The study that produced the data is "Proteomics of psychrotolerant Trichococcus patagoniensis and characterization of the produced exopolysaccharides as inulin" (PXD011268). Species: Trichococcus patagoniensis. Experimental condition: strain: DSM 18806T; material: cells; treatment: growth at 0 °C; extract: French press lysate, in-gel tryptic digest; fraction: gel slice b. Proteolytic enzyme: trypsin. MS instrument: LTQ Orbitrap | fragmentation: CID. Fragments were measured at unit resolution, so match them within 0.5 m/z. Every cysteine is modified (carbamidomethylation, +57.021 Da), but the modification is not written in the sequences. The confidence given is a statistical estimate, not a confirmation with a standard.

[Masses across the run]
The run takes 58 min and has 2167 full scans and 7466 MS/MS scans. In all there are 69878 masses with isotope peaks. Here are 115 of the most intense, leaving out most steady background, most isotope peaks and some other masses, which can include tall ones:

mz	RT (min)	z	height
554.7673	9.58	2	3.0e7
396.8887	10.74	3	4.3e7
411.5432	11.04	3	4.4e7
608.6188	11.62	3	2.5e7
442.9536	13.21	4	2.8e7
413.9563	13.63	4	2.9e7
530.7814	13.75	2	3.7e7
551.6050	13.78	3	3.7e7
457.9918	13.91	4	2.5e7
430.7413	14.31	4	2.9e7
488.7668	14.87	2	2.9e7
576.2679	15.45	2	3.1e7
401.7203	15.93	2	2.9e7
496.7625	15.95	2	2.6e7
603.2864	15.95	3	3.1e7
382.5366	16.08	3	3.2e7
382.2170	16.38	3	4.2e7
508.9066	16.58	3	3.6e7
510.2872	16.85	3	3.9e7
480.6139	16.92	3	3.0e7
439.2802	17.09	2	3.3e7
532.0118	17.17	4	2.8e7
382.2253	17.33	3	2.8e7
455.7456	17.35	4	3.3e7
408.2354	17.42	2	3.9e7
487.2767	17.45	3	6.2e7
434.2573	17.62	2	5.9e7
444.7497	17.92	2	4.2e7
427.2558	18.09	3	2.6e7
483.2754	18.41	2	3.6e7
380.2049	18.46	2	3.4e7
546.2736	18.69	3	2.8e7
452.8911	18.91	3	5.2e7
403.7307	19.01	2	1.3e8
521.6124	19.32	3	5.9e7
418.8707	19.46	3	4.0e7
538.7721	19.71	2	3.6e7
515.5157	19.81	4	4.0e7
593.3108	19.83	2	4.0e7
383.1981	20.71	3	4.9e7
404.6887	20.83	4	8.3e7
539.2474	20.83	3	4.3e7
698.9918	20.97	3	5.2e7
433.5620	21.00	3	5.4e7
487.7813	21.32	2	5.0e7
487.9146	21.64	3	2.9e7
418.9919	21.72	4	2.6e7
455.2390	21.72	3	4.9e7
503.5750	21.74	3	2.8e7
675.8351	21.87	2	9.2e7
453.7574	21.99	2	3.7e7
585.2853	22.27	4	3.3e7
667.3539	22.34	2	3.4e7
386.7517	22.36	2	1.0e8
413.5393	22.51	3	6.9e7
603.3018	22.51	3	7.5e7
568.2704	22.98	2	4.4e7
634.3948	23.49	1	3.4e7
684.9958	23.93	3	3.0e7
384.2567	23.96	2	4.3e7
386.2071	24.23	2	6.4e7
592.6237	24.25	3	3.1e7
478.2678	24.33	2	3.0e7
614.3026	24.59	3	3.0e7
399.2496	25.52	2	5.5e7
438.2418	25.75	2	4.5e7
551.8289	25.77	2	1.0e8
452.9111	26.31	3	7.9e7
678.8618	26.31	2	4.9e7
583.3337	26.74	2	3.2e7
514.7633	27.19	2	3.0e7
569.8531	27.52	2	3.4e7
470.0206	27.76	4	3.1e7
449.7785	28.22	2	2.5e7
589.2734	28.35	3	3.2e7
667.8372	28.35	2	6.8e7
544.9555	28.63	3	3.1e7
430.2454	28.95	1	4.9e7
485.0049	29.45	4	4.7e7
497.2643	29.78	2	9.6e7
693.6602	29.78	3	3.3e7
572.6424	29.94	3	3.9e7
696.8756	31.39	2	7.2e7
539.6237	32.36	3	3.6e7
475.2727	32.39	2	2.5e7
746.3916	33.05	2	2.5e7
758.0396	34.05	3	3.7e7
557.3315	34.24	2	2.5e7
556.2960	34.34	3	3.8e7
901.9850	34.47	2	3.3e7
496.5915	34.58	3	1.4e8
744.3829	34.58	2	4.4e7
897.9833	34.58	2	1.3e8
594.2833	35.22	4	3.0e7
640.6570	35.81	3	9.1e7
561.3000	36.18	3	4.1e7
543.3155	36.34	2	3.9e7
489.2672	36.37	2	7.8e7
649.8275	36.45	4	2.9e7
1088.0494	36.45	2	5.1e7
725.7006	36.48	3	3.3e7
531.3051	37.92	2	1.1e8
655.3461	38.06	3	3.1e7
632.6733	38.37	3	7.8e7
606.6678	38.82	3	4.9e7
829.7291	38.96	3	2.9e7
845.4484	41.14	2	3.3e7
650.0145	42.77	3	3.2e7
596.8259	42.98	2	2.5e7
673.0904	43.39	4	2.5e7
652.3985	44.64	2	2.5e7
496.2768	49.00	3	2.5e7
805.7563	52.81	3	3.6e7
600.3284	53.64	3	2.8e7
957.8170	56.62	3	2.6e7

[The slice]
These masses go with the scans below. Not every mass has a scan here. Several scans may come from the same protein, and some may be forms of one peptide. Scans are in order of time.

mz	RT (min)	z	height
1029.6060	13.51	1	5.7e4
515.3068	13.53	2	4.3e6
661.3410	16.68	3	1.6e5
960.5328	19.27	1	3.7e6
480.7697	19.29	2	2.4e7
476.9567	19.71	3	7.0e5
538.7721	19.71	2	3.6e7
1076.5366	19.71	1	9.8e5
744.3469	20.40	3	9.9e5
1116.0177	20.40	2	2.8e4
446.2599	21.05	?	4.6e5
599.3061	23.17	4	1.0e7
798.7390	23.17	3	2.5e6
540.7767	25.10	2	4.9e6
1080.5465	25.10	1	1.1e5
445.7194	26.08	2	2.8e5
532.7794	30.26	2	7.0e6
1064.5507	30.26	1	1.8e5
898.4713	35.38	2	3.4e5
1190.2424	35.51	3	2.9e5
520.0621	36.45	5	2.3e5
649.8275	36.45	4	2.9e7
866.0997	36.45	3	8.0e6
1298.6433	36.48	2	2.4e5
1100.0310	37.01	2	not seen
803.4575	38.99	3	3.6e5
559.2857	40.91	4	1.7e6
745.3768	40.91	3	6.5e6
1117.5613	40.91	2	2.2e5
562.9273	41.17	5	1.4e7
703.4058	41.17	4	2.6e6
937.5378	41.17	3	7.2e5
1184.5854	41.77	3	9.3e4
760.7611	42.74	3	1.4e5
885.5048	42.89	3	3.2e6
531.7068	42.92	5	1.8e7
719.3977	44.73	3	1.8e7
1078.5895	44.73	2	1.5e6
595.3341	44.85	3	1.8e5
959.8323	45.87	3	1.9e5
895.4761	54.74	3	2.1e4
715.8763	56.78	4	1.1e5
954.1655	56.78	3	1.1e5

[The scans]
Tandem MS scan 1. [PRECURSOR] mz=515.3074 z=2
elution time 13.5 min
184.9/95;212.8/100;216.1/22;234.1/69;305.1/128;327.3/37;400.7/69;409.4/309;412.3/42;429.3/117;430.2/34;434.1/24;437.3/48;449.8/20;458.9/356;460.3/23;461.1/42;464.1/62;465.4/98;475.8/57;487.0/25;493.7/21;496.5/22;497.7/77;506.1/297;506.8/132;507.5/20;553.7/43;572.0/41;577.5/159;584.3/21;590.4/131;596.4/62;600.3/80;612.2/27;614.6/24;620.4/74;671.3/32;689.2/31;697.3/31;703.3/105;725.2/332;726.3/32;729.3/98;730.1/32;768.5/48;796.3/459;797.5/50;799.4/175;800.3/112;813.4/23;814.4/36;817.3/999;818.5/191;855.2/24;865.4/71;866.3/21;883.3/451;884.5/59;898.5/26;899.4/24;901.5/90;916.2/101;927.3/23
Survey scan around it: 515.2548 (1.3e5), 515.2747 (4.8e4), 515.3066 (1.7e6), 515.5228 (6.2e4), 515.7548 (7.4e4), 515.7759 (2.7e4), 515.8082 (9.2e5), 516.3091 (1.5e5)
Identified fragments:
* 234.1 = y2 +SK
* 305.1 = y3 +A
* 434.1 = y4 +E
* 590.4 = y5 +R
* 703.3 = y6 +I
* 817.3 = y7 +N
* 409.4 = y7^2
* 916.2 = y8 +V
* 458.9 = y8^2
* 212.8 = b2 +IV
* 327.3 = b3 +N
* 596.4 = b5 +IR
* 725.2 = b6 +E
* 796.3 = b7 +A
* 883.3 = b8 +S
* 216.1 = y2-H2O
* 799.4 = y7-H2O
* 898.5 = y8-H2O
* 865.4 = b8-H2O
* 184.9 = a2
* 506.1 = prec-H2O^2
* 726.3 = b6 iso1
* 797.5 = b7 iso1
* 800.3 = y7-H2O iso1
* 818.5 = y7 iso1
Best candidate: IVNIREASK
Assignment confidence: near certain
From: Pyruvate kinase (C8U37_10753, A0A2T5ILI6)

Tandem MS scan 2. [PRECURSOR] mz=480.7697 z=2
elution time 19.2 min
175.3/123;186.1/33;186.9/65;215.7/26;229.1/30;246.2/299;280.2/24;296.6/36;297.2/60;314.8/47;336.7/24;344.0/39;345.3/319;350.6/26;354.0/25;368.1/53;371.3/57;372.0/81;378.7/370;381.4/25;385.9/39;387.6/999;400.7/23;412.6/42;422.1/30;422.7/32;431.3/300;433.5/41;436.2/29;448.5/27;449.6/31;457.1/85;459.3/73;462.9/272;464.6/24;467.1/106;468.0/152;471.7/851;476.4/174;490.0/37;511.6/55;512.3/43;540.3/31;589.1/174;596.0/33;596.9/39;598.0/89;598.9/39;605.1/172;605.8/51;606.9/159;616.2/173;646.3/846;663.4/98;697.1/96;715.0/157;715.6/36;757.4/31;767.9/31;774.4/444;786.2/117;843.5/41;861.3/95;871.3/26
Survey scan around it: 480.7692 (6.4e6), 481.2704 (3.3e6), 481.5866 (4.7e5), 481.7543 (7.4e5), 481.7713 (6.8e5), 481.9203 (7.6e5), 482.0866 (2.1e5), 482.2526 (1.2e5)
Identified fragments:
* 246.2 = y2 +AR
* 345.3 = y3 +V
* 589.1 = y5 +LM
* 646.3 = y6 +G
* 774.4 = y7 +Q
* 387.6 = y7^2
* 861.3 = y8 +S
* 431.3 = y8^2
* 186.9 = b2 +VS
* 372.0 = b4 +QG
* 616.2 = b6 +LM
* 715.0 = b7 +V
* 786.2 = b8 +A
* 757.4 = y7-NH3
* 354.0 = b4-H2O
* 467.1 = b5-H2O
* 468.0 = b5-NH3
* 471.7 = prec-H2O^2
Best candidate: VSQGLMVAR
Assignment confidence: near certain
From: Pyruvate kinase (C8U37_10753, A0A2T5ILI6)

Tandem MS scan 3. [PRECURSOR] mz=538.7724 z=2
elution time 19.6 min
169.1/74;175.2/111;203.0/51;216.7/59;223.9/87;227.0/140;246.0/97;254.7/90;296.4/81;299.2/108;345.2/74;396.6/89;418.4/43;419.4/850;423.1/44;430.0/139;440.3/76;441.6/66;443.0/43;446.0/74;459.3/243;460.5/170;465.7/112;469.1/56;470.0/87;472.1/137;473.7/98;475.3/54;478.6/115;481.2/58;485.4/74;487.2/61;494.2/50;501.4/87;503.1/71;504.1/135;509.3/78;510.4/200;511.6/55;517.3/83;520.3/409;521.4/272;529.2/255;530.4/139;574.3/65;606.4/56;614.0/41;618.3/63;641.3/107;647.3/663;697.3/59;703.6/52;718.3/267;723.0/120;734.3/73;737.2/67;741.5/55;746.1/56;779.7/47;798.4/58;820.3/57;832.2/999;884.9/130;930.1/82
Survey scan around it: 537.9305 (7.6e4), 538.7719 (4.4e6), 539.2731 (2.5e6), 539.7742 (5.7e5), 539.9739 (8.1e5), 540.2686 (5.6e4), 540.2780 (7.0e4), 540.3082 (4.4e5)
Identified fragments:
* 175.2 = y1 +R
* 246.0 = y2 +A
* 345.2 = y3 +V
* 459.3 = y4 +N
* 647.3 = y6 +GM
* 718.3 = y7 +A
* 832.2 = y8 +N
* 430.0 = b4
* 487.2 = b5 +G
* 618.3 = b6 +M
* 227.0 = b2-H2O
* 469.1 = b5-H2O
* 470.0 = b5-NH3
Best candidate: LMNAGMNVAR
Assignment confidence: near certain
From: Pyruvate kinase (C8U37_10753, A0A2T5ILI6)

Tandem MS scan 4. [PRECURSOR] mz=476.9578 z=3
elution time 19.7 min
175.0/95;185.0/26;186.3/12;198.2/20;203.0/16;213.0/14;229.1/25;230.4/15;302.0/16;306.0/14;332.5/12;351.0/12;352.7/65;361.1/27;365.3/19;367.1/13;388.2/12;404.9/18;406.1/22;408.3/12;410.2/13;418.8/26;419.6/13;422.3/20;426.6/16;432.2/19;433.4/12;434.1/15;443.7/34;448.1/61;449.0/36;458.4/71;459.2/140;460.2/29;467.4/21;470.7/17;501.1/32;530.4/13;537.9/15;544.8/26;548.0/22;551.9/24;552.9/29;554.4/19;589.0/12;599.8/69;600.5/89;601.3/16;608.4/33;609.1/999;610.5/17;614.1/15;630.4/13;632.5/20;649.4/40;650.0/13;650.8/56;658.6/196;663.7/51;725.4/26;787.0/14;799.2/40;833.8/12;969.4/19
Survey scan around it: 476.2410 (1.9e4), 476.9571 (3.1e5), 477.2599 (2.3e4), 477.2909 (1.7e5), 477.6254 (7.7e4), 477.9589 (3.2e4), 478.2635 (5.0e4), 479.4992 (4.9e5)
Relative to scan 1, this peptide measures about 399.25 Da heavier. Shared peaks include that scan's b6. Moved by the same mass, divided by the ion's charge: that scan's y7^2 to 609.1 (y11^2 here), y8^2 to 658.6 (y12^2 here).
Identified fragments:
* 352.7 = y7^2
* 551.9 = y10^2 +IRE
* 609.1 = y11^2 +N
* 658.6 = y12^2 +V
* 725.4 = b6
* 422.3 = b4-H2O
Best candidate: IVNIREASKITGK
Assignment confidence: very likely
From: Pyruvate kinase (C8U37_10753, A0A2T5ILI6)

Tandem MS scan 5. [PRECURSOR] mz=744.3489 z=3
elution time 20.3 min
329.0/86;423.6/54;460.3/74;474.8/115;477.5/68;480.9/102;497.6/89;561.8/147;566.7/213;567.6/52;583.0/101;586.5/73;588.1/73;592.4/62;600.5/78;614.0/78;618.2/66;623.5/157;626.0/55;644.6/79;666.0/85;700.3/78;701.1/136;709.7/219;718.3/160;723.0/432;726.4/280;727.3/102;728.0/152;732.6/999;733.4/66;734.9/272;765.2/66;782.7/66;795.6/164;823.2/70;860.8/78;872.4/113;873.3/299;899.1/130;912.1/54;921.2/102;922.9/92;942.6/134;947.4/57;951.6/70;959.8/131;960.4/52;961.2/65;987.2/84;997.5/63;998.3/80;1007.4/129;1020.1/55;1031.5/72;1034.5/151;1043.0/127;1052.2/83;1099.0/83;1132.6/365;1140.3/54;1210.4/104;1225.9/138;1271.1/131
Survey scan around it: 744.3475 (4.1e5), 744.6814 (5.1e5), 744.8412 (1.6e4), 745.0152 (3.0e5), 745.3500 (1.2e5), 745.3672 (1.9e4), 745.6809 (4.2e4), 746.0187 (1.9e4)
Identified fragments:
* 960.4 = y8
* 480.9 = y8^2
* 1031.5 = y9 +A
* 1132.6 = y10 +T
* 566.7 = y10^2
* 623.5 = y11^2 +L
* 873.3 = y15^2
* 922.9 = y16^2 +V
* 987.2 = y17^2 +E
* 872.4 = b7
* 709.7 = b12^2
* 1007.4 = b17^2
* 726.4 = b6-NH3
* 727.3 = b6-NH3 iso1
Best candidate: EEEVQKENLTAM(ox)M(ox)DGYIAK
Assignment confidence: near certain
From: Formate acetyltransferase (C8U37_10827, A0A2T5IKY9)

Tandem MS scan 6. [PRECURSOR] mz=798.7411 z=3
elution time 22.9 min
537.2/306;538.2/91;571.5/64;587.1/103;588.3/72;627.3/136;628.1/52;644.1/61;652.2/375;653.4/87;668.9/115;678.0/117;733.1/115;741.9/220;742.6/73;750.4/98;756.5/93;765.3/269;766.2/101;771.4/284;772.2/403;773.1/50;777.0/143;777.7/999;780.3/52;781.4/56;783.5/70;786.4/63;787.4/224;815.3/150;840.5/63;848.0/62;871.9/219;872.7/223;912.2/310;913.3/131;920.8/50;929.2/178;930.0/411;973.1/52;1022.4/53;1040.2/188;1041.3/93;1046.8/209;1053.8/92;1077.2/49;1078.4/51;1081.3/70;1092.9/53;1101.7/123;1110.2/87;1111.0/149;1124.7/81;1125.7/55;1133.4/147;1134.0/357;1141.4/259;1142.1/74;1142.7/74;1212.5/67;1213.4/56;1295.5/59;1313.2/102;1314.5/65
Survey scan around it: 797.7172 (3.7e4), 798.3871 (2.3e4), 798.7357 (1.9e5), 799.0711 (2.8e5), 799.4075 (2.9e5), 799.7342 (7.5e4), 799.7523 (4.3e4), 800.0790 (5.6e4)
Identified fragments:
* 537.2 = y4
* 652.2 = y5 +D
* 765.3 = y6 +L
* 912.2 = y7 +M(ox)
* 1040.2 = y8 +Q
* 1141.4 = y9 +T
* 1212.5 = y10 +A
* 1053.8 = y19^2
* 1134.0 = y20^2 +C
* 587.1 = b5
* 644.1 = b6 +G
* 678.0 = b13^2
* 741.9 = b14^2 +Q
* 815.3 = b15^2 +M(ox)
* 871.9 = b16^2 +L
* 930.0 = b17^2 +D
* 973.1 = b18^2 +S
* 1046.8 = b19^2 +M(ox)
* 1111.0 = b20^2 +Q
* 1022.4 = y8-H2O
* 1295.5 = y11-H2O
* 668.9 = b13-H2O^2
* 1101.7 = b20-H2O^2
* 627.3 = b12^2 or b6-NH3
* 538.2 = y4 iso1
* 766.2 = y6 iso1
* 913.3 = y7 iso1
* 1041.3 = y8 iso1
* 1213.4 = y10 iso1
Best candidate: KCNALGKPVITATQM(ox)LDSM(ox)QR
Assignment confidence: near certain
From: Pyruvate kinase (C8U37_10753, A0A2T5ILI6)

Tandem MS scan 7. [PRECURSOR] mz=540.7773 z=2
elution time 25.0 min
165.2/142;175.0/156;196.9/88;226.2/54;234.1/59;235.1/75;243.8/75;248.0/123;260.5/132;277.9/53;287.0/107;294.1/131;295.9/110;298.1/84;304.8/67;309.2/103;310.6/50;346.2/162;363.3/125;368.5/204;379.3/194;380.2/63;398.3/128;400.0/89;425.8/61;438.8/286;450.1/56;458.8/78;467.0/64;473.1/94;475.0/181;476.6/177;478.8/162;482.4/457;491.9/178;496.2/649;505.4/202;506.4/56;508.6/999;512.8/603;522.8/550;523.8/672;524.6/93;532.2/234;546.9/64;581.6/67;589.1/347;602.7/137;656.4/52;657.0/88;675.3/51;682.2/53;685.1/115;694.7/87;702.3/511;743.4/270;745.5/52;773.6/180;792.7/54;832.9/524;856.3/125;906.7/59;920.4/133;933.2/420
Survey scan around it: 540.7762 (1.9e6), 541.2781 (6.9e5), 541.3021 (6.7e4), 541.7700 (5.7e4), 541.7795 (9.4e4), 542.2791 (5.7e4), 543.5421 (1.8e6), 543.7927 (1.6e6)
Identified fragments:
* 248.0 = y2 +TK
* 363.3 = y3 +D
* 589.1 = y5 +LL
* 702.3 = y6 +I
* 933.2 = y8 +CA
* 491.9 = b4
Best candidate: M(ox)CAILLDTK
Assignment confidence: near certain
From: Pyruvate kinase (C8U37_10753, A0A2T5ILI6)

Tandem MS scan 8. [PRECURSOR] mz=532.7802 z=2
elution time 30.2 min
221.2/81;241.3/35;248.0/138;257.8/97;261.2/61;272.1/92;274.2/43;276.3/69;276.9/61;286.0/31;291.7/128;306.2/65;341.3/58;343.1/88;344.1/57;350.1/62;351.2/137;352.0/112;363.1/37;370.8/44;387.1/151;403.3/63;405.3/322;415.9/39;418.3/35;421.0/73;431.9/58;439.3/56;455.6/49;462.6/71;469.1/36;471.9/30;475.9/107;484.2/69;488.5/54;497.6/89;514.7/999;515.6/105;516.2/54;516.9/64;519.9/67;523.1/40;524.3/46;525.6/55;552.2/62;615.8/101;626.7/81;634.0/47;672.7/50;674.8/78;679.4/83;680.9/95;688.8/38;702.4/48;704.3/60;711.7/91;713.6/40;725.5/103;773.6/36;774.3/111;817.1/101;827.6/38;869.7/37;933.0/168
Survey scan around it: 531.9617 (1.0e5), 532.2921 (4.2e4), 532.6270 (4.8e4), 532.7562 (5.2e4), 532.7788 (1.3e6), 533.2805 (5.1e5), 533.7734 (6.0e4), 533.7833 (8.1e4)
Identified fragments:
* 248.0 = y2 +TK
* 387.1 = y7^2
* 933.0 = y8 +C
* 291.7 = b2 +MC
* 817.1 = b7
* 475.9 = y4 or b4
Best candidate: MCAILLDTK
Assignment confidence: very likely
From: Pyruvate kinase (C8U37_10753, A0A2T5ILI6)

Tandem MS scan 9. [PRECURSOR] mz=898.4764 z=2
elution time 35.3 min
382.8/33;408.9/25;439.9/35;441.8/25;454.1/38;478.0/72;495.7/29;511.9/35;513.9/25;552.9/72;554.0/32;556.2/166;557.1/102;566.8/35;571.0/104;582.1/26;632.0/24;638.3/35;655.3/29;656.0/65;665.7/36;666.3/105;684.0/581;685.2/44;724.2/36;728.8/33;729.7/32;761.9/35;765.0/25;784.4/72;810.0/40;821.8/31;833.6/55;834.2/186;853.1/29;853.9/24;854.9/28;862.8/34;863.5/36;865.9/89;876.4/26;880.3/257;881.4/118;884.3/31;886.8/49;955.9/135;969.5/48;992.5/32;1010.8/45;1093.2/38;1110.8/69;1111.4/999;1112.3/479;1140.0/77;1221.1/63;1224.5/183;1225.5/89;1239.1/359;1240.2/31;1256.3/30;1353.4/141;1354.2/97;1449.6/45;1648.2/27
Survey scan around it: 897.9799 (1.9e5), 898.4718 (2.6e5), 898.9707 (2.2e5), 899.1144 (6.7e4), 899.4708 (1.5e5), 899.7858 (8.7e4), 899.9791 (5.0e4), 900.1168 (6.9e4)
Identified fragments:
* 556.2 = y5
* 655.3 = y6 +V
* 784.4 = y7 +E
* 1111.4 = y10 +PTE
* 1224.5 = y11 +I
* 1353.4 = y12 +E
* 571.0 = b6
* 684.0 = b7 +I
* 1239.1 = b12
* 1449.6 = b14 +PI
* 638.3 = y6-NH3
* 552.9 = b6-H2O
* 666.3 = b7-H2O
* 656.0 = a7
* 554.0 = b6-H2O iso1
* 685.2 = b7 iso1
* 1112.3 = y10 iso1
* 1225.5 = y11 iso1
* 1240.2 = b12 iso1
* 1354.2 = y12 iso1
Best candidate: GDLGVEIPTEEVPIAQK with an M+1 precursor
Assignment confidence: toss-up
From: Pyruvate kinase (C8U37_10753, A0A2T5ILI6), if the peptide is right

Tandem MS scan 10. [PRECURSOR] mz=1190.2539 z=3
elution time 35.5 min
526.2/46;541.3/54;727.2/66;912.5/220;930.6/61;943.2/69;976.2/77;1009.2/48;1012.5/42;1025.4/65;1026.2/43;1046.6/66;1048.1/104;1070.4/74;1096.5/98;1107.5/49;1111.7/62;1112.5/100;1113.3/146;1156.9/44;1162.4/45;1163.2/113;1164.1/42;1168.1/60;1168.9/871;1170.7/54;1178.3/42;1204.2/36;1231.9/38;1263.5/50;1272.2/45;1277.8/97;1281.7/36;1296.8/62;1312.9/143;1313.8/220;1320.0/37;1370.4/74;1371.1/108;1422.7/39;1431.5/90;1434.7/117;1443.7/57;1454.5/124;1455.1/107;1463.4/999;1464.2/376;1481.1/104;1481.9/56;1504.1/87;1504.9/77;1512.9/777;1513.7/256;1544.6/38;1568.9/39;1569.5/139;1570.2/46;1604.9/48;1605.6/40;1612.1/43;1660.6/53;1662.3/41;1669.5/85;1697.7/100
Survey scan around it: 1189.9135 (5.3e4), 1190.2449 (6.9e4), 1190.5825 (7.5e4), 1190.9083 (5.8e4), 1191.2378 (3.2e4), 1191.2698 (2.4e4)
Identified fragments:
* 541.3 = y5
* 727.2 = y7 +SV
* 912.5 = y9 +GQ
* 1025.4 = y10 +I
* 1096.5 = y11 +A
* 1296.8 = y13 +AE
* 1443.7 = y14 +M(ox)
* 1012.5 = y19^2
* 1048.1 = y20^2 +A
* 1168.9 = y22^2 +LK
* 1204.2 = y23^2 +A
* 1277.8 = y24^2 +F
* 1371.1 = y26^2 +DA
* 1434.7 = y27^2 +Q
* 1463.4 = y28^2 +G
* 1512.9 = y29^2 +V
* 1569.5 = y30^2 +I
* 1604.9 = y31^2 +A
* 1669.5 = y32^2 +E
* 1113.3 = y32^3
* 1272.2 = b24^2
* 1697.7 = b33^2
* 1454.5 = y28-H2O^2
* 526.2 = b5-H2O
* 1163.2 = b22-H2O^2
* 1504.1 = y29-H2O^2 or y29-NH3^2
* 1026.2 = y10 iso1
Best candidate: TEEAIVGQDAFALKAYSNTDM(ox)AEAIGQSVGHTAR with an M+1 precursor
Assignment confidence: very likely
From: Pyruvate kinase (C8U37_10753, A0A2T5ILI6)

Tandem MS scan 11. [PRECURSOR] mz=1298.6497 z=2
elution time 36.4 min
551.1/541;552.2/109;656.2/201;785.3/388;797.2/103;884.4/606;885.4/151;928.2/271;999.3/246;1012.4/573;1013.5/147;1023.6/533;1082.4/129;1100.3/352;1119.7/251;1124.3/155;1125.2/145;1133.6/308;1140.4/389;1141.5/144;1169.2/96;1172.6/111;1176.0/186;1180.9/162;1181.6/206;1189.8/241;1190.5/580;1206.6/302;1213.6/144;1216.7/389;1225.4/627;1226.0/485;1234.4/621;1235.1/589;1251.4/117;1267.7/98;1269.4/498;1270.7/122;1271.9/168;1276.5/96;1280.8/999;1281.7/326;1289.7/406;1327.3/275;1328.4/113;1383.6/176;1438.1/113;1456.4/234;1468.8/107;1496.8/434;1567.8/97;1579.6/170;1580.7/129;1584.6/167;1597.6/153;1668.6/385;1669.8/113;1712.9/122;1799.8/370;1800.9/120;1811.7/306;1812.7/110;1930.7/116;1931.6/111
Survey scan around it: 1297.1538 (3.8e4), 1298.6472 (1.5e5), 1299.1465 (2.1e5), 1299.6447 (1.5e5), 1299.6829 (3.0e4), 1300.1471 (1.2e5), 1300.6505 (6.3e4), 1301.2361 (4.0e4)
Identified fragments:
* 551.1 = y5
* 797.2 = y7 +MD
* 928.2 = y8 +M
* 999.3 = y9 +A
* 1100.3 = y10 +T
* 1456.4 = y13 +ENL
* 1584.6 = y14 +K
* 1811.7 = y16 +VQ
* 1206.6 = y21^2
* 656.2 = b6
* 785.3 = b7 +E
* 884.4 = b8 +V
* 1012.4 = b9 +Q
* 1140.4 = b10 +K
* 1269.4 = b11 +E
* 1383.6 = b12 +N
* 1597.6 = b14 +LT
* 1668.6 = b15 +A
* 1799.8 = b16 +M
* 1930.7 = b17 +M
* 1023.6 = b18^2 +D
* 1133.6 = b20^2 +GY
* 1225.4 = b22^2 +IA
* 1082.4 = y10-H2O
* 1251.4 = b11-H2O
* 1579.6 = b14-H2O
* 1289.7 = prec-H2O^2
* 552.2 = y5 iso1
* 885.4 = b8 iso1
* 1013.5 = b9 iso1
* 1141.5 = b10 iso1
* 1580.7 = b14-H2O iso1
* 1800.9 = b16 iso1
* 1812.7 = y16 iso1
* 1931.6 = b17 iso1
Best candidate: ALGREEEVQKENLTAMMDGYIAK
Assignment confidence: near certain
From: Formate acetyltransferase (C8U37_10827, A0A2T5IKY9)

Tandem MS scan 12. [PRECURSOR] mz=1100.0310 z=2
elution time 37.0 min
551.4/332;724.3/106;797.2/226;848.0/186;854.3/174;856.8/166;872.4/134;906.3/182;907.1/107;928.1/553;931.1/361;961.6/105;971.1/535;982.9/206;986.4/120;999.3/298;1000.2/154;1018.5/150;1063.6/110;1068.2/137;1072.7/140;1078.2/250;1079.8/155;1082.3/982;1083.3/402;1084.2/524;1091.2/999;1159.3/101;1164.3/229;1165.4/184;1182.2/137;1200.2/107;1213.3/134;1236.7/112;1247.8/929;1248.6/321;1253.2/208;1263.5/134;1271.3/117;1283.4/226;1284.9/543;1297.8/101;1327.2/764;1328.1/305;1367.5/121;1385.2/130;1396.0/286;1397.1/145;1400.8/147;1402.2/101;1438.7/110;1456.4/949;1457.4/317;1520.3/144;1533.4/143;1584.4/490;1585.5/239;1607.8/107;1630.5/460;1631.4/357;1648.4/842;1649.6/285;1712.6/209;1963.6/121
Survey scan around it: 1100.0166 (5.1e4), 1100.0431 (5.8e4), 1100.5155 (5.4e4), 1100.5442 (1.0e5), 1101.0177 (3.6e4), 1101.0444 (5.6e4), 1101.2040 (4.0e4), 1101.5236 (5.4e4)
Compared with scan 5, this peptide measures about 31.98 Da lighter. Recurring here: scan 5's b7. Moved by the same mass, divided by the ion's charge: scan 5's y8 to 928.1, y9 to 999.3, y15^2 to 856.8, y17^2 to 971.1.
Identified fragments:
* 797.2 = y7
* 928.1 = y8 +M
* 999.3 = y9 +A
* 1213.3 = y11 +LT
* 1327.2 = y12 +N
* 1456.4 = y13 +E
* 1584.4 = y14 +K
* 1712.6 = y15 +Q
* 856.8 = y15^2
* 906.3 = y16^2 +V
* 971.1 = y17^2 +E
* 872.4 = b7
* 986.4 = b8 +N
* 1200.2 = b10 +LT
* 1271.3 = b11 +A
* 1402.2 = b12 +M
* 1533.4 = b13 +M
* 1648.4 = b14 +D
* 854.3 = b7-H2O
* 1182.2 = b10-H2O
* 1253.2 = b11-H2O
* 1385.2 = b12-NH3
* 1630.5 = b14-H2O
* 1963.6 = b17-H2O
* 1091.2 = prec-H2O^2
* 1000.2 = y9 iso1
* 1328.1 = y12 iso1
* 1457.4 = y13 iso1
* 1585.5 = y14 iso1
* 1631.4 = b14-H2O iso1
Best candidate: EEEVQKENLTAMMDGYIAK
Assignment confidence: near certain
From: Formate acetyltransferase (C8U37_10827, A0A2T5IKY9)

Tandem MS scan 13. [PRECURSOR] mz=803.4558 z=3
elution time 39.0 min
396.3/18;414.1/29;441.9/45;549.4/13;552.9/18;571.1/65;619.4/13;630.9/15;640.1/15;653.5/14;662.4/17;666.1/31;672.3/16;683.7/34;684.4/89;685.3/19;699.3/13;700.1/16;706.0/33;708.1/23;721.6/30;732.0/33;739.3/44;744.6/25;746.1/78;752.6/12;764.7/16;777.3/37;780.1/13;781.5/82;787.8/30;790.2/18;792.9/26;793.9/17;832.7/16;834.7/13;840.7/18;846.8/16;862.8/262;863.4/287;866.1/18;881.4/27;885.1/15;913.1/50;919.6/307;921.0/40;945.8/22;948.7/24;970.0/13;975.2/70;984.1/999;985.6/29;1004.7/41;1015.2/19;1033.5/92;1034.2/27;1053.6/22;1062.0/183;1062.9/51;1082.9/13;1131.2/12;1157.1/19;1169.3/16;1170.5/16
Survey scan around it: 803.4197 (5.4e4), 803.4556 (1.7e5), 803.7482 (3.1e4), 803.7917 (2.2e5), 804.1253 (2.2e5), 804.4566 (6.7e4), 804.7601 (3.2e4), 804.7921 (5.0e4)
Identified fragments:
* 863.4 = y15^2
* 919.6 = y16^2 +I
* 984.1 = y17^2 +E
* 1033.5 = y18^2 +V
* 1062.0 = y19^2 +G
* 684.4 = b7
* 781.5 = b8 +P
* 685.3 = b7 iso1
Best candidate: GDLGVEIPTEEVPIAQKMLIKK
Assignment confidence: very likely
From: Pyruvate kinase (C8U37_10753, A0A2T5ILI6)

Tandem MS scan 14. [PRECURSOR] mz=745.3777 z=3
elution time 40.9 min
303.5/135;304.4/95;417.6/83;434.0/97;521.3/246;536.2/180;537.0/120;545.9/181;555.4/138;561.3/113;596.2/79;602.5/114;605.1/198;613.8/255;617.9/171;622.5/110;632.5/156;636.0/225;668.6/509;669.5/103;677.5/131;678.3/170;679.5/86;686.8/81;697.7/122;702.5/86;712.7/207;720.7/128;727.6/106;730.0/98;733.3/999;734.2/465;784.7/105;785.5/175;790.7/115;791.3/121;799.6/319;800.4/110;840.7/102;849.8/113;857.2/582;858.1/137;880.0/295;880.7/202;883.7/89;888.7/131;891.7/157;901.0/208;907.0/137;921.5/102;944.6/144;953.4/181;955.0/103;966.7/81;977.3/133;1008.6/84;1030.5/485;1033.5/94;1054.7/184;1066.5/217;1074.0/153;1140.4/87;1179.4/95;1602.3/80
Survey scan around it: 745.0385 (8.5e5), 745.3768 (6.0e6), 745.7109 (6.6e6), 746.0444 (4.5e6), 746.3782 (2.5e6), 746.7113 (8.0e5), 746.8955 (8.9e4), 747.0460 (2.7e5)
Identified fragments:
* 434.0 = y3 +MQR
* 521.3 = y4 +S
* 636.0 = y5 +D
* 1008.6 = y8 +QML
* 555.4 = y9^2 +T
* 697.7 = y12^2 +ITA
* 888.7 = y16^2
* 953.4 = b9
* 613.8 = b12^2 +TAT
* 678.3 = b13^2 +Q
* 799.6 = b15^2 +ML
* 857.2 = b16^2 +D
* 901.0 = b17^2 +S
* 966.7 = b18^2 +M
* 1030.5 = b19^2 +Q
* 668.6 = b13-H2O^2
Best candidate: CNALGKPVITATQMLDSMQR
Assignment confidence: near certain
From: Pyruvate kinase (C8U37_10753, A0A2T5ILI6)

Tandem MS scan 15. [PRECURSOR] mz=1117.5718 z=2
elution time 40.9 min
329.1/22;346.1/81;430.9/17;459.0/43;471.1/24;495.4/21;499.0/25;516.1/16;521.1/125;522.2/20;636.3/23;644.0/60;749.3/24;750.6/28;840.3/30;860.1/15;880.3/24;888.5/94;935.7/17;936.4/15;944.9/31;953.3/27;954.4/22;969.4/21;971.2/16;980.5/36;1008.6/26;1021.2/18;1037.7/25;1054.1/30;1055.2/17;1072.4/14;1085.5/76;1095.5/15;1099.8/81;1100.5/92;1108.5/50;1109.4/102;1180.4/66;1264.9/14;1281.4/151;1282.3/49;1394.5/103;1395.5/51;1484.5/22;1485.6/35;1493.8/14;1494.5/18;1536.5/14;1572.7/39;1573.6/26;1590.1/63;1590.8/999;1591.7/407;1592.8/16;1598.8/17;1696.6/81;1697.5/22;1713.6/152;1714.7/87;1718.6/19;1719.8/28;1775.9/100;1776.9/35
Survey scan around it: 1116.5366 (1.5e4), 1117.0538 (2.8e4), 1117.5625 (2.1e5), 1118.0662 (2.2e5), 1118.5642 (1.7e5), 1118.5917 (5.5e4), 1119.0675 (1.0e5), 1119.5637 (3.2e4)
The same neutral mass as scan 14, in a different charge state and at about the same time. Recurring here: scan 14's b9, y4, y5 and y16^2.
Identified fragments:
* 521.1 = y4
* 636.3 = y5 +D
* 749.3 = y6 +L
* 880.3 = y7 +M
* 1109.4 = y9 +TQ
* 1180.4 = y10 +A
* 1281.4 = y11 +T
* 1394.5 = y12 +I
* 1590.8 = y14 +PV
* 1775.9 = y16 +GK
* 888.5 = y16^2
* 944.9 = y17^2 +L
* 980.5 = y18^2 +A
* 346.1 = b3 +CNA
* 459.0 = b4 +L
* 516.1 = b5 +G
* 840.3 = b8 +KPV
* 953.3 = b9 +I
* 1485.6 = b14
* 1598.8 = b15 +L
* 1713.6 = b16 +D
* 1572.7 = y14-H2O
* 329.1 = b3-NH3
* 499.0 = b5-NH3
* 936.4 = b9-NH3
* 1696.6 = b16-NH3
* 522.2 = y4 iso1
* 1282.3 = y11 iso1
* 1395.5 = y12 iso1
* 1591.7 = y14 iso1
* 1697.5 = b16-NH3 iso1
* 1714.7 = b16 iso1
* 1776.9 = y16 iso1
Best candidate: CNALGKPVITATQMLDSMQR
Assignment confidence: near certain
From: Pyruvate kinase (C8U37_10753, A0A2T5ILI6)

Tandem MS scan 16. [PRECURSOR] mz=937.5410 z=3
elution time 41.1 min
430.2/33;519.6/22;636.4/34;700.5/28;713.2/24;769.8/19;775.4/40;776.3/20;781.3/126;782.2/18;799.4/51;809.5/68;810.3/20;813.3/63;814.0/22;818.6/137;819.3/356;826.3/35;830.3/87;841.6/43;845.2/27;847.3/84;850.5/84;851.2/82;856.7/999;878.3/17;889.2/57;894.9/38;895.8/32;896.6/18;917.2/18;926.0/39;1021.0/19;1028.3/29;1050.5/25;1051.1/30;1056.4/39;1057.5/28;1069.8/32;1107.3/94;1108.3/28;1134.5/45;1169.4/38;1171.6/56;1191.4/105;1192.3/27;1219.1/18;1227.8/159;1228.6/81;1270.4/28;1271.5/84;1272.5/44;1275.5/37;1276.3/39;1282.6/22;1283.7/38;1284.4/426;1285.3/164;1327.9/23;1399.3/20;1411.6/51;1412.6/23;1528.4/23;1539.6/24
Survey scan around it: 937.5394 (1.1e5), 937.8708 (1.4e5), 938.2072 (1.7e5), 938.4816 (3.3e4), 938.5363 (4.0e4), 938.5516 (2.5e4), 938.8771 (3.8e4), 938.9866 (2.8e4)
Identified fragments:
* 1134.5 = y10
* 1271.5 = y11 +H
* 636.4 = y11^2
* 1191.4 = y21^2
* 1327.9 = y24^2 +ASD
* 430.2 = b4
* 713.2 = b7 +VLA
* 826.3 = b8 +I
* 1056.4 = b10 +TE
* 1169.4 = b11 +I
* 1282.6 = b12 +L
* 1411.6 = b13 +E
* 1539.6 = b14 +K
* 1050.5 = b19^2
* 1107.3 = b20^2 +I
* 781.3 = b21^3 +Q
* 1227.8 = b22^2 +I
* 819.3 = b22^3
* 1284.4 = b23^2 +I
* 856.7 = b23^3
* 850.5 = b23-H2O^3
* 1057.5 = b10 iso1
* 1272.5 = y11 iso1
* 1412.6 = b13 iso1
Best candidate: RASDVLAITEILEKHNATHIQIIPK
Assignment confidence: near certain
From: Pyruvate kinase (C8U37_10753, A0A2T5ILI6)

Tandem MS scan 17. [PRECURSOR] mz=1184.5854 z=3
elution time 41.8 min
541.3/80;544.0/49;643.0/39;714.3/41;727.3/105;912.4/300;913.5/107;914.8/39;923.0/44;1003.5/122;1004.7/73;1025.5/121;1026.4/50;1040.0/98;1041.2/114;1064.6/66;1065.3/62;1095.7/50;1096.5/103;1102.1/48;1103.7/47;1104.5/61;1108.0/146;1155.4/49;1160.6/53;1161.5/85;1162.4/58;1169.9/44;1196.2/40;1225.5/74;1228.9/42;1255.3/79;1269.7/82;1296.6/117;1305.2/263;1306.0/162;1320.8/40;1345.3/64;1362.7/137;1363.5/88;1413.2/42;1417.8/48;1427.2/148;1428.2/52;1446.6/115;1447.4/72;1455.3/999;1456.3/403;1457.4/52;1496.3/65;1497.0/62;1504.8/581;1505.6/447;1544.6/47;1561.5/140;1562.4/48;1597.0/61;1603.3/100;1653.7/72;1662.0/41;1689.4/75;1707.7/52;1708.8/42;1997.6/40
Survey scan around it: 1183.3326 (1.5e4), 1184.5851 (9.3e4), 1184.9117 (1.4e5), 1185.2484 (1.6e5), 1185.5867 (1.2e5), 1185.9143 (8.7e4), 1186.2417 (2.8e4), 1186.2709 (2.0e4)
Identified fragments:
* 541.3 = y5
* 727.3 = y7 +SV
* 912.4 = y9 +GQ
* 1025.5 = y10 +I
* 1096.5 = y11 +A
* 1225.5 = y12 +E
* 1296.6 = y13 +A
* 714.3 = y14^2 +M
* 923.0 = y18^2
* 1040.0 = y20^2 +AY
* 1104.5 = y21^2 +K
* 1160.6 = y22^2 +L
* 1196.2 = y23^2 +A
* 1269.7 = y24^2 +F
* 1305.2 = y25^2 +A
* 1362.7 = y26^2 +D
* 1455.3 = y28^2 +GQ
* 1504.8 = y29^2 +V
* 1003.5 = y29^3
* 1561.5 = y30^2 +I
* 1041.2 = y30^3
* 1597.0 = y31^2 +A
* 1108.0 = y32^3 +E
* 1161.5 = b11
* 1544.6 = b15
* 1707.7 = b16 +Y
* 1320.8 = b25^2
* 1413.2 = b27^2 +GQ
* 1603.3 = b31^2
* 1653.7 = b32^2 +T
* 1689.4 = b33^2 +A
* 1417.8 = y27-H2O^2
* 1446.6 = y28-NH3^2 or y28-H2O^2
* 913.5 = y9 iso1
* 1026.4 = y10 iso1
* 1162.4 = b11 iso1
* 1708.8 = b16 iso1
Best candidate: TEEAIVGQDAFALKAYSNTDMAEAIGQSVGHTAR
Assignment confidence: near certain
From: Pyruvate kinase (C8U37_10753, A0A2T5ILI6)

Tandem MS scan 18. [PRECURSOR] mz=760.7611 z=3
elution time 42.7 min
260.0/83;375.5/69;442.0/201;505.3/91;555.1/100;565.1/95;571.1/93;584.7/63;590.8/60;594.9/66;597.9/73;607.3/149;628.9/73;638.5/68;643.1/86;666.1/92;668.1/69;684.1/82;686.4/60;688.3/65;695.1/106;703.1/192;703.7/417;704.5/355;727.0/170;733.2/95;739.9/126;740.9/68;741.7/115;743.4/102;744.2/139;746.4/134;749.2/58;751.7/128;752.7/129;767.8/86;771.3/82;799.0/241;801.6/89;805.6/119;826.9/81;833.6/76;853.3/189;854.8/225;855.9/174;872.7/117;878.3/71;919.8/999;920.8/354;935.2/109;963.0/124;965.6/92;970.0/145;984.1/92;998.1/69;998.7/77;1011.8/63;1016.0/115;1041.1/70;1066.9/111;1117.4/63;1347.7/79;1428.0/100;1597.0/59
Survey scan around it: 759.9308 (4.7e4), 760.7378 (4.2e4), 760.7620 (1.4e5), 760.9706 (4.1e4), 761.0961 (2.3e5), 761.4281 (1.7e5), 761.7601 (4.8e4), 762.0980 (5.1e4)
Compared with scan 13, the neutral mass is about 128.08 Da lighter. Recurring here: scan 13's b7. Moved by the same mass, divided by the ion's charge: scan 13's y15^2 to 799.0 (y14^2 here), y17^2 to 919.8 (y16^2 here), y19^2 to 998.1 (y18^2 here).
Identified fragments:
* 260.0 = y2 +IK
* 1597.0 = y14
* 799.0 = y14^2
* 919.8 = y16^2 +EI
* 970.0 = y17^2 +V
* 998.1 = y18^2 +G
* 703.7 = y19^3 +L
* 684.1 = b7
* 743.4 = y6-NH3
* 442.0 = b9^2 or b5
Best candidate: GDLGVEIPTEEVPIAQKMLIK
Assignment confidence: very likely
From: Pyruvate kinase (C8U37_10753, A0A2T5ILI6)

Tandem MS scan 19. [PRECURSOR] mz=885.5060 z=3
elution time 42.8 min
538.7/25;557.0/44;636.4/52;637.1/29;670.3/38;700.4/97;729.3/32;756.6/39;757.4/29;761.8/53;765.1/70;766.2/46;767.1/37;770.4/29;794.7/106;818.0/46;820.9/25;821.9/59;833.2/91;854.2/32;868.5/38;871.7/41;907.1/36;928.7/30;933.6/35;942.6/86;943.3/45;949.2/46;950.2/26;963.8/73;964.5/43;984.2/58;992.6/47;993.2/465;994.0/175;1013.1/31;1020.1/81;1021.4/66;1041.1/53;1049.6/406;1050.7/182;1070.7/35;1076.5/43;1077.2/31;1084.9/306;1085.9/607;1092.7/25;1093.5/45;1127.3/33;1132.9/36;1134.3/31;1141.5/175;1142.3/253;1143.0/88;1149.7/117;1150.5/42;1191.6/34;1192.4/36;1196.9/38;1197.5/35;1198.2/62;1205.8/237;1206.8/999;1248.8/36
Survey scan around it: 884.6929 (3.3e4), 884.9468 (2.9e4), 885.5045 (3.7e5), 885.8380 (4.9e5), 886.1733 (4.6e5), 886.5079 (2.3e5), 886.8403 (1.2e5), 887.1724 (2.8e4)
Identified fragments:
* 765.1 = y13^2
* 942.6 = y16^2 +EIL
* 993.2 = y17^2 +T
* 1049.6 = y18^2 +I
* 1084.9 = y19^2 +A
* 794.7 = y21^3 +VL
* 1248.8 = y22^2 +D
* 833.2 = y22^3
* 670.3 = b7
* 1149.7 = b21^2
* 1020.1 = b19-H2O^2
* 700.4 = y12^2 or y18^3
* 1141.5 = y20^2 or b21-NH3^2
Best candidate: ASDVLAITEILEKHNATHIQIIPK
Assignment confidence: near certain
From: Pyruvate kinase (C8U37_10753, A0A2T5ILI6)

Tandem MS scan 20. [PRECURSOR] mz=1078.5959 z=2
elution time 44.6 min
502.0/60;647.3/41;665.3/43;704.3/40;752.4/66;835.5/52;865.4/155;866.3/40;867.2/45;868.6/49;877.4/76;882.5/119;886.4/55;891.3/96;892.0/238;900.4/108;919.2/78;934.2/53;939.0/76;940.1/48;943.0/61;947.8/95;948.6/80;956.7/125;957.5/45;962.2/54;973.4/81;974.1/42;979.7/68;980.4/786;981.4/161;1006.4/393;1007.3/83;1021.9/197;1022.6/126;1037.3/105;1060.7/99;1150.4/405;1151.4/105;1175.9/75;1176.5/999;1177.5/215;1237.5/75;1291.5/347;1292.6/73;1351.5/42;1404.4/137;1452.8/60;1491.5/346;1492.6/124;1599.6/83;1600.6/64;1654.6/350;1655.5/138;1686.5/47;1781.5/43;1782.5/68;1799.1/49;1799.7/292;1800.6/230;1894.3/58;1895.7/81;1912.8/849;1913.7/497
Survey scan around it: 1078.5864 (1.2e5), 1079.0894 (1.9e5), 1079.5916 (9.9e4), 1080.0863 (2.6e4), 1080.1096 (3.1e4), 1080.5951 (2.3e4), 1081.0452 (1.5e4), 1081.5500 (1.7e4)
Identified fragments:
* 704.3 = y6
* 919.2 = y8 +NT
* 1006.4 = y9 +S
* 1176.5 = y11 +GI
* 1291.5 = y12 +D
* 1404.4 = y13 +L
* 1491.5 = y14 +S
* 1654.6 = y15 +Y
* 892.0 = y16^2 +K
* 973.4 = y17^2 +Y
* 1021.9 = y18^2 +P
* 502.0 = b4
* 665.3 = b5 +Y
* 752.4 = b6 +S
* 865.4 = b7 +L
* 980.4 = b8 +D
* 1037.3 = b9 +G
* 1150.4 = b10 +I
* 1237.5 = b11 +S
* 1351.5 = b12 +N
* 1599.6 = b14 +TF
* 1799.7 = b16 +SI
* 900.4 = b16^2
* 1912.8 = b17 +I
* 647.3 = b5-H2O
* 962.2 = b8-H2O
* 1895.7 = b17-NH3
* 866.3 = b7 iso1
* 981.4 = b8 iso1
* 1007.3 = y9 iso1
* 1151.4 = b10 iso1
* 1177.5 = y11 iso1
* 1292.6 = y12 iso1
* 1492.6 = y14 iso1
* 1600.6 = b14 iso1
* 1655.5 = y15 iso1
* 1800.6 = b16 iso1
* 1913.7 = b17 iso1
Best candidate: IPYKYSLDGISNTFSIIPK
Assignment confidence: near certain
From: Formate acetyltransferase (C8U37_10827, A0A2T5IKY9)

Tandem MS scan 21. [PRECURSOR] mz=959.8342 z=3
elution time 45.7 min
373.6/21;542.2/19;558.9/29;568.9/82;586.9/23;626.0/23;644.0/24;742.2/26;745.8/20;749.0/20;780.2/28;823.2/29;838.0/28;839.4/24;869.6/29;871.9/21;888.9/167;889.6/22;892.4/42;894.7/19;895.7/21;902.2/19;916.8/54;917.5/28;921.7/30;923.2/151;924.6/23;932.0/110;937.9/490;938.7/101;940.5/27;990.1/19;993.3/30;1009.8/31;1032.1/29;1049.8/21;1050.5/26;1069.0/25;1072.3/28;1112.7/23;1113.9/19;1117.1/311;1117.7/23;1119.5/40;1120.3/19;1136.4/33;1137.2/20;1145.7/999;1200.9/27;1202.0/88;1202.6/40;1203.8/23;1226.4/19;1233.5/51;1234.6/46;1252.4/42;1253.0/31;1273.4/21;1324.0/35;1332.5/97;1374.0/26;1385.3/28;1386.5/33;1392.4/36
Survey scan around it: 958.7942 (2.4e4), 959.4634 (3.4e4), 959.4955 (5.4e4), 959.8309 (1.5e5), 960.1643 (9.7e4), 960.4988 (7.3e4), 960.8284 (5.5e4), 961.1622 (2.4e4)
Identified fragments:
* 1117.1 = y21^2
* 1145.7 = y22^2 +G
* 1202.0 = y23^2 +I
* 1332.5 = y25^2 +CT
* 888.9 = y25^3
* 1072.3 = b20^2
Best candidate: IVCTIGPASESVETLVKLMNAGM(ox)NVAR with an M+1 precursor
Assignment confidence: toss-up
Alternatives: IVCTIGPASESVETLVKLM(ox)NAGMNVAR with an M+1 precursor - long shot
Localization is not certain.
From: Pyruvate kinase (C8U37_10753, A0A2T5ILI6)

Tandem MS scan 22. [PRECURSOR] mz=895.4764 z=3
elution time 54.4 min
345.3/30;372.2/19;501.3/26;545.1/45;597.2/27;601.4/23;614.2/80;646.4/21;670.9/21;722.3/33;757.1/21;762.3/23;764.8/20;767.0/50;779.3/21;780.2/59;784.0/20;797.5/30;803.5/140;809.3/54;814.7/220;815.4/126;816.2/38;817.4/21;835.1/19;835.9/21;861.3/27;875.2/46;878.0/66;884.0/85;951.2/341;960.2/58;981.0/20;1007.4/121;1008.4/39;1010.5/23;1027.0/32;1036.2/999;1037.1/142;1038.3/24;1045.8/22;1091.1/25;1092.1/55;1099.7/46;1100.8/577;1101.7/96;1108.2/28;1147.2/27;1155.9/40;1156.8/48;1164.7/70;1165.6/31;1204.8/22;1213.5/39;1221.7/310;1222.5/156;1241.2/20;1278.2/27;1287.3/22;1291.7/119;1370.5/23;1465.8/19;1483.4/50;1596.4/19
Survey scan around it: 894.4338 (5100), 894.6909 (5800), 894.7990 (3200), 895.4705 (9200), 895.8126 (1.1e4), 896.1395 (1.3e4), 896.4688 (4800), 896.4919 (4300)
Identified fragments:
* 861.3 = y8
* 960.2 = y9 +V
* 722.3 = y13^2
* 951.2 = y17^2
* 1007.4 = y18^2 +L
* 1036.2 = y19^2 +G
* 1100.8 = y20^2 +E
* 1164.7 = y21^2 +Q
* 1221.7 = y22^2 +N
* 814.7 = y22^3
* 614.2 = b5
* 670.9 = b6 +G
* 784.0 = b7 +L
* 1241.2 = b11
* 1370.5 = b12 +E
* 1483.4 = b13 +I
* 1596.4 = b14 +L
* 1108.2 = b10-H2O
Best candidate: IENQEGLDNIDEILKVSQGLMVAR
Assignment confidence: near certain
From: Pyruvate kinase (C8U37_10753, A0A2T5ILI6)

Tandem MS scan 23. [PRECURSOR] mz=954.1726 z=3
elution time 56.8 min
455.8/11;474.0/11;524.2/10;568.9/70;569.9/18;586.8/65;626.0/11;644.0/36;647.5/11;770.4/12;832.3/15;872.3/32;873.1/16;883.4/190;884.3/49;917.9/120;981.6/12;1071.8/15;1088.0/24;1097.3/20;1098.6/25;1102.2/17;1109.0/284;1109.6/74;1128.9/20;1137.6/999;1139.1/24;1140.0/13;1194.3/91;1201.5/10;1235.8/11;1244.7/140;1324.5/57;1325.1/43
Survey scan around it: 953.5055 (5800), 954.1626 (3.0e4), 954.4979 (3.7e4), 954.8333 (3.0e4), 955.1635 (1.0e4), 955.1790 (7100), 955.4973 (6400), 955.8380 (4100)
Identified fragments:
* 1109.0 = y21^2
* 1137.6 = y22^2 +G
* 1194.3 = y23^2 +I
* 1244.7 = y24^2 +T
* 1324.5 = y25^2 +C
* 883.4 = y25^3
Best candidate: IVCTIGPASESVETLVKLMNAGMNVAR
Assignment confidence: very likely
From: Pyruvate kinase (C8U37_10753, A0A2T5ILI6)

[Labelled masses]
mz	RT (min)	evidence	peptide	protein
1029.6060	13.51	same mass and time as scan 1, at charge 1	IVNIREASK	Pyruvate kinase (A0A2T5ILI6)
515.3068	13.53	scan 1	IVNIREASK	Pyruvate kinase (A0A2T5ILI6)
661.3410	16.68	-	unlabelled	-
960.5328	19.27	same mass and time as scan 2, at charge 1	VSQGLMVAR	Pyruvate kinase (A0A2T5ILI6)
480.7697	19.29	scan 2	VSQGLMVAR	Pyruvate kinase (A0A2T5ILI6)
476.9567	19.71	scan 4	IVNIREASKITGK	Pyruvate kinase (A0A2T5ILI6)
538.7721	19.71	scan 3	LMNAGMNVAR	Pyruvate kinase (A0A2T5ILI6)
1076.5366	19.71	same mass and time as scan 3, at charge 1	LMNAGMNVAR	Pyruvate kinase (A0A2T5ILI6)
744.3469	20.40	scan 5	EEEVQKENLTAM(ox)M(ox)DGYIAK	Formate acetyltransferase (A0A2T5IKY9)
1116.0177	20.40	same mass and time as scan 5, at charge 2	EEEVQKENLTAM(ox)M(ox)DGYIAK	Formate acetyltransferase (A0A2T5IKY9)
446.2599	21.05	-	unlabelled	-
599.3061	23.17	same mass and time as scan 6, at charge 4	KCNALGKPVITATQM(ox)LDSM(ox)QR	Pyruvate kinase (A0A2T5ILI6)
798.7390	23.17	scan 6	KCNALGKPVITATQM(ox)LDSM(ox)QR	Pyruvate kinase (A0A2T5ILI6)
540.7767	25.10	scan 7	M(ox)CAILLDTK	Pyruvate kinase (A0A2T5ILI6)
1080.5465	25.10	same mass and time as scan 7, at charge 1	M(ox)CAILLDTK	Pyruvate kinase (A0A2T5ILI6)
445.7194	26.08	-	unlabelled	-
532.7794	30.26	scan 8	MCAILLDTK	Pyruvate kinase (A0A2T5ILI6)
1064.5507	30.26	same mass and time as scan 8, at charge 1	MCAILLDTK	Pyruvate kinase (A0A2T5ILI6)
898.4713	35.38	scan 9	GDLGVEIPTEEVPIAQK with an M+1 precursor (only a guess)	Pyruvate kinase (A0A2T5ILI6), if the peptide is right
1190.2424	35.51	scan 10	TEEAIVGQDAFALKAYSNTDM(ox)AEAIGQSVGHTAR with an M+1 precursor	Pyruvate kinase (A0A2T5ILI6)
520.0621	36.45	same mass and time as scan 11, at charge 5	ALGREEEVQKENLTAMMDGYIAK	Formate acetyltransferase (A0A2T5IKY9)
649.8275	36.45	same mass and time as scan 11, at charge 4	ALGREEEVQKENLTAMMDGYIAK	Formate acetyltransferase (A0A2T5IKY9)
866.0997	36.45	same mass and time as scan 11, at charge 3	ALGREEEVQKENLTAMMDGYIAK	Formate acetyltransferase (A0A2T5IKY9)
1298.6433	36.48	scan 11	ALGREEEVQKENLTAMMDGYIAK	Formate acetyltransferase (A0A2T5IKY9)
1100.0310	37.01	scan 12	EEEVQKENLTAMMDGYIAK	Formate acetyltransferase (A0A2T5IKY9)
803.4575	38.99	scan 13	GDLGVEIPTEEVPIAQKMLIKK	Pyruvate kinase (A0A2T5ILI6)
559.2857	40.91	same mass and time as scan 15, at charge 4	CNALGKPVITATQMLDSMQR	Pyruvate kinase (A0A2T5ILI6)
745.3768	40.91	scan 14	CNALGKPVITATQMLDSMQR	Pyruvate kinase (A0A2T5ILI6)
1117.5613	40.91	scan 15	CNALGKPVITATQMLDSMQR	Pyruvate kinase (A0A2T5ILI6)
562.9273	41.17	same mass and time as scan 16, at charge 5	RASDVLAITEILEKHNATHIQIIPK	Pyruvate kinase (A0A2T5ILI6)
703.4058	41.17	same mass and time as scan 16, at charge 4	RASDVLAITEILEKHNATHIQIIPK	Pyruvate kinase (A0A2T5ILI6)
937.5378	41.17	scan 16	RASDVLAITEILEKHNATHIQIIPK	Pyruvate kinase (A0A2T5ILI6)
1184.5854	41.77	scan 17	TEEAIVGQDAFALKAYSNTDMAEAIGQSVGHTAR	Pyruvate kinase (A0A2T5ILI6)
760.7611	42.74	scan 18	GDLGVEIPTEEVPIAQKMLIK	Pyruvate kinase (A0A2T5ILI6)
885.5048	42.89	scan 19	ASDVLAITEILEKHNATHIQIIPK	Pyruvate kinase (A0A2T5ILI6)
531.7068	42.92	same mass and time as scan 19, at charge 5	ASDVLAITEILEKHNATHIQIIPK	Pyruvate kinase (A0A2T5ILI6)
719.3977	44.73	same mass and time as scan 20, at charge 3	IPYKYSLDGISNTFSIIPK	Formate acetyltransferase (A0A2T5IKY9)
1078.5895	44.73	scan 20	IPYKYSLDGISNTFSIIPK	Formate acetyltransferase (A0A2T5IKY9)
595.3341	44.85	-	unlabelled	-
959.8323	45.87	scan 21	IVCTIGPASESVETLVKLMNAGM(ox)NVAR with an M+1 precursor (site uncertain)	Pyruvate kinase (A0A2T5ILI6)
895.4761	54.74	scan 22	IENQEGLDNIDEILKVSQGLMVAR	Pyruvate kinase (A0A2T5ILI6)
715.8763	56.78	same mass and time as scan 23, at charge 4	IVCTIGPASESVETLVKLMNAGMNVAR	Pyruvate kinase (A0A2T5ILI6)
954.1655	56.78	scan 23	IVCTIGPASESVETLVKLMNAGMNVAR	Pyruvate kinase (A0A2T5ILI6)

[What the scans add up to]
- Scans 1, 2, 3, 4, 6, 7, 8, 10, 13, 14, 15, 16, 17, 18, 19, 21, 22 and 23: 14 peptides of Pyruvate kinase (C8U37_10753, A0A2T5ILI6). These scans cover residues 6-32, 47-68, 196-286 and 335-368 of its 585 residues. Scan 9 may belong here too.
- Scans 5, 11, 12 and 20: 3 peptides of Formate acetyltransferase (C8U37_10827, A0A2T5IKY9). These scans cover residues 642-683 of its 742 residues.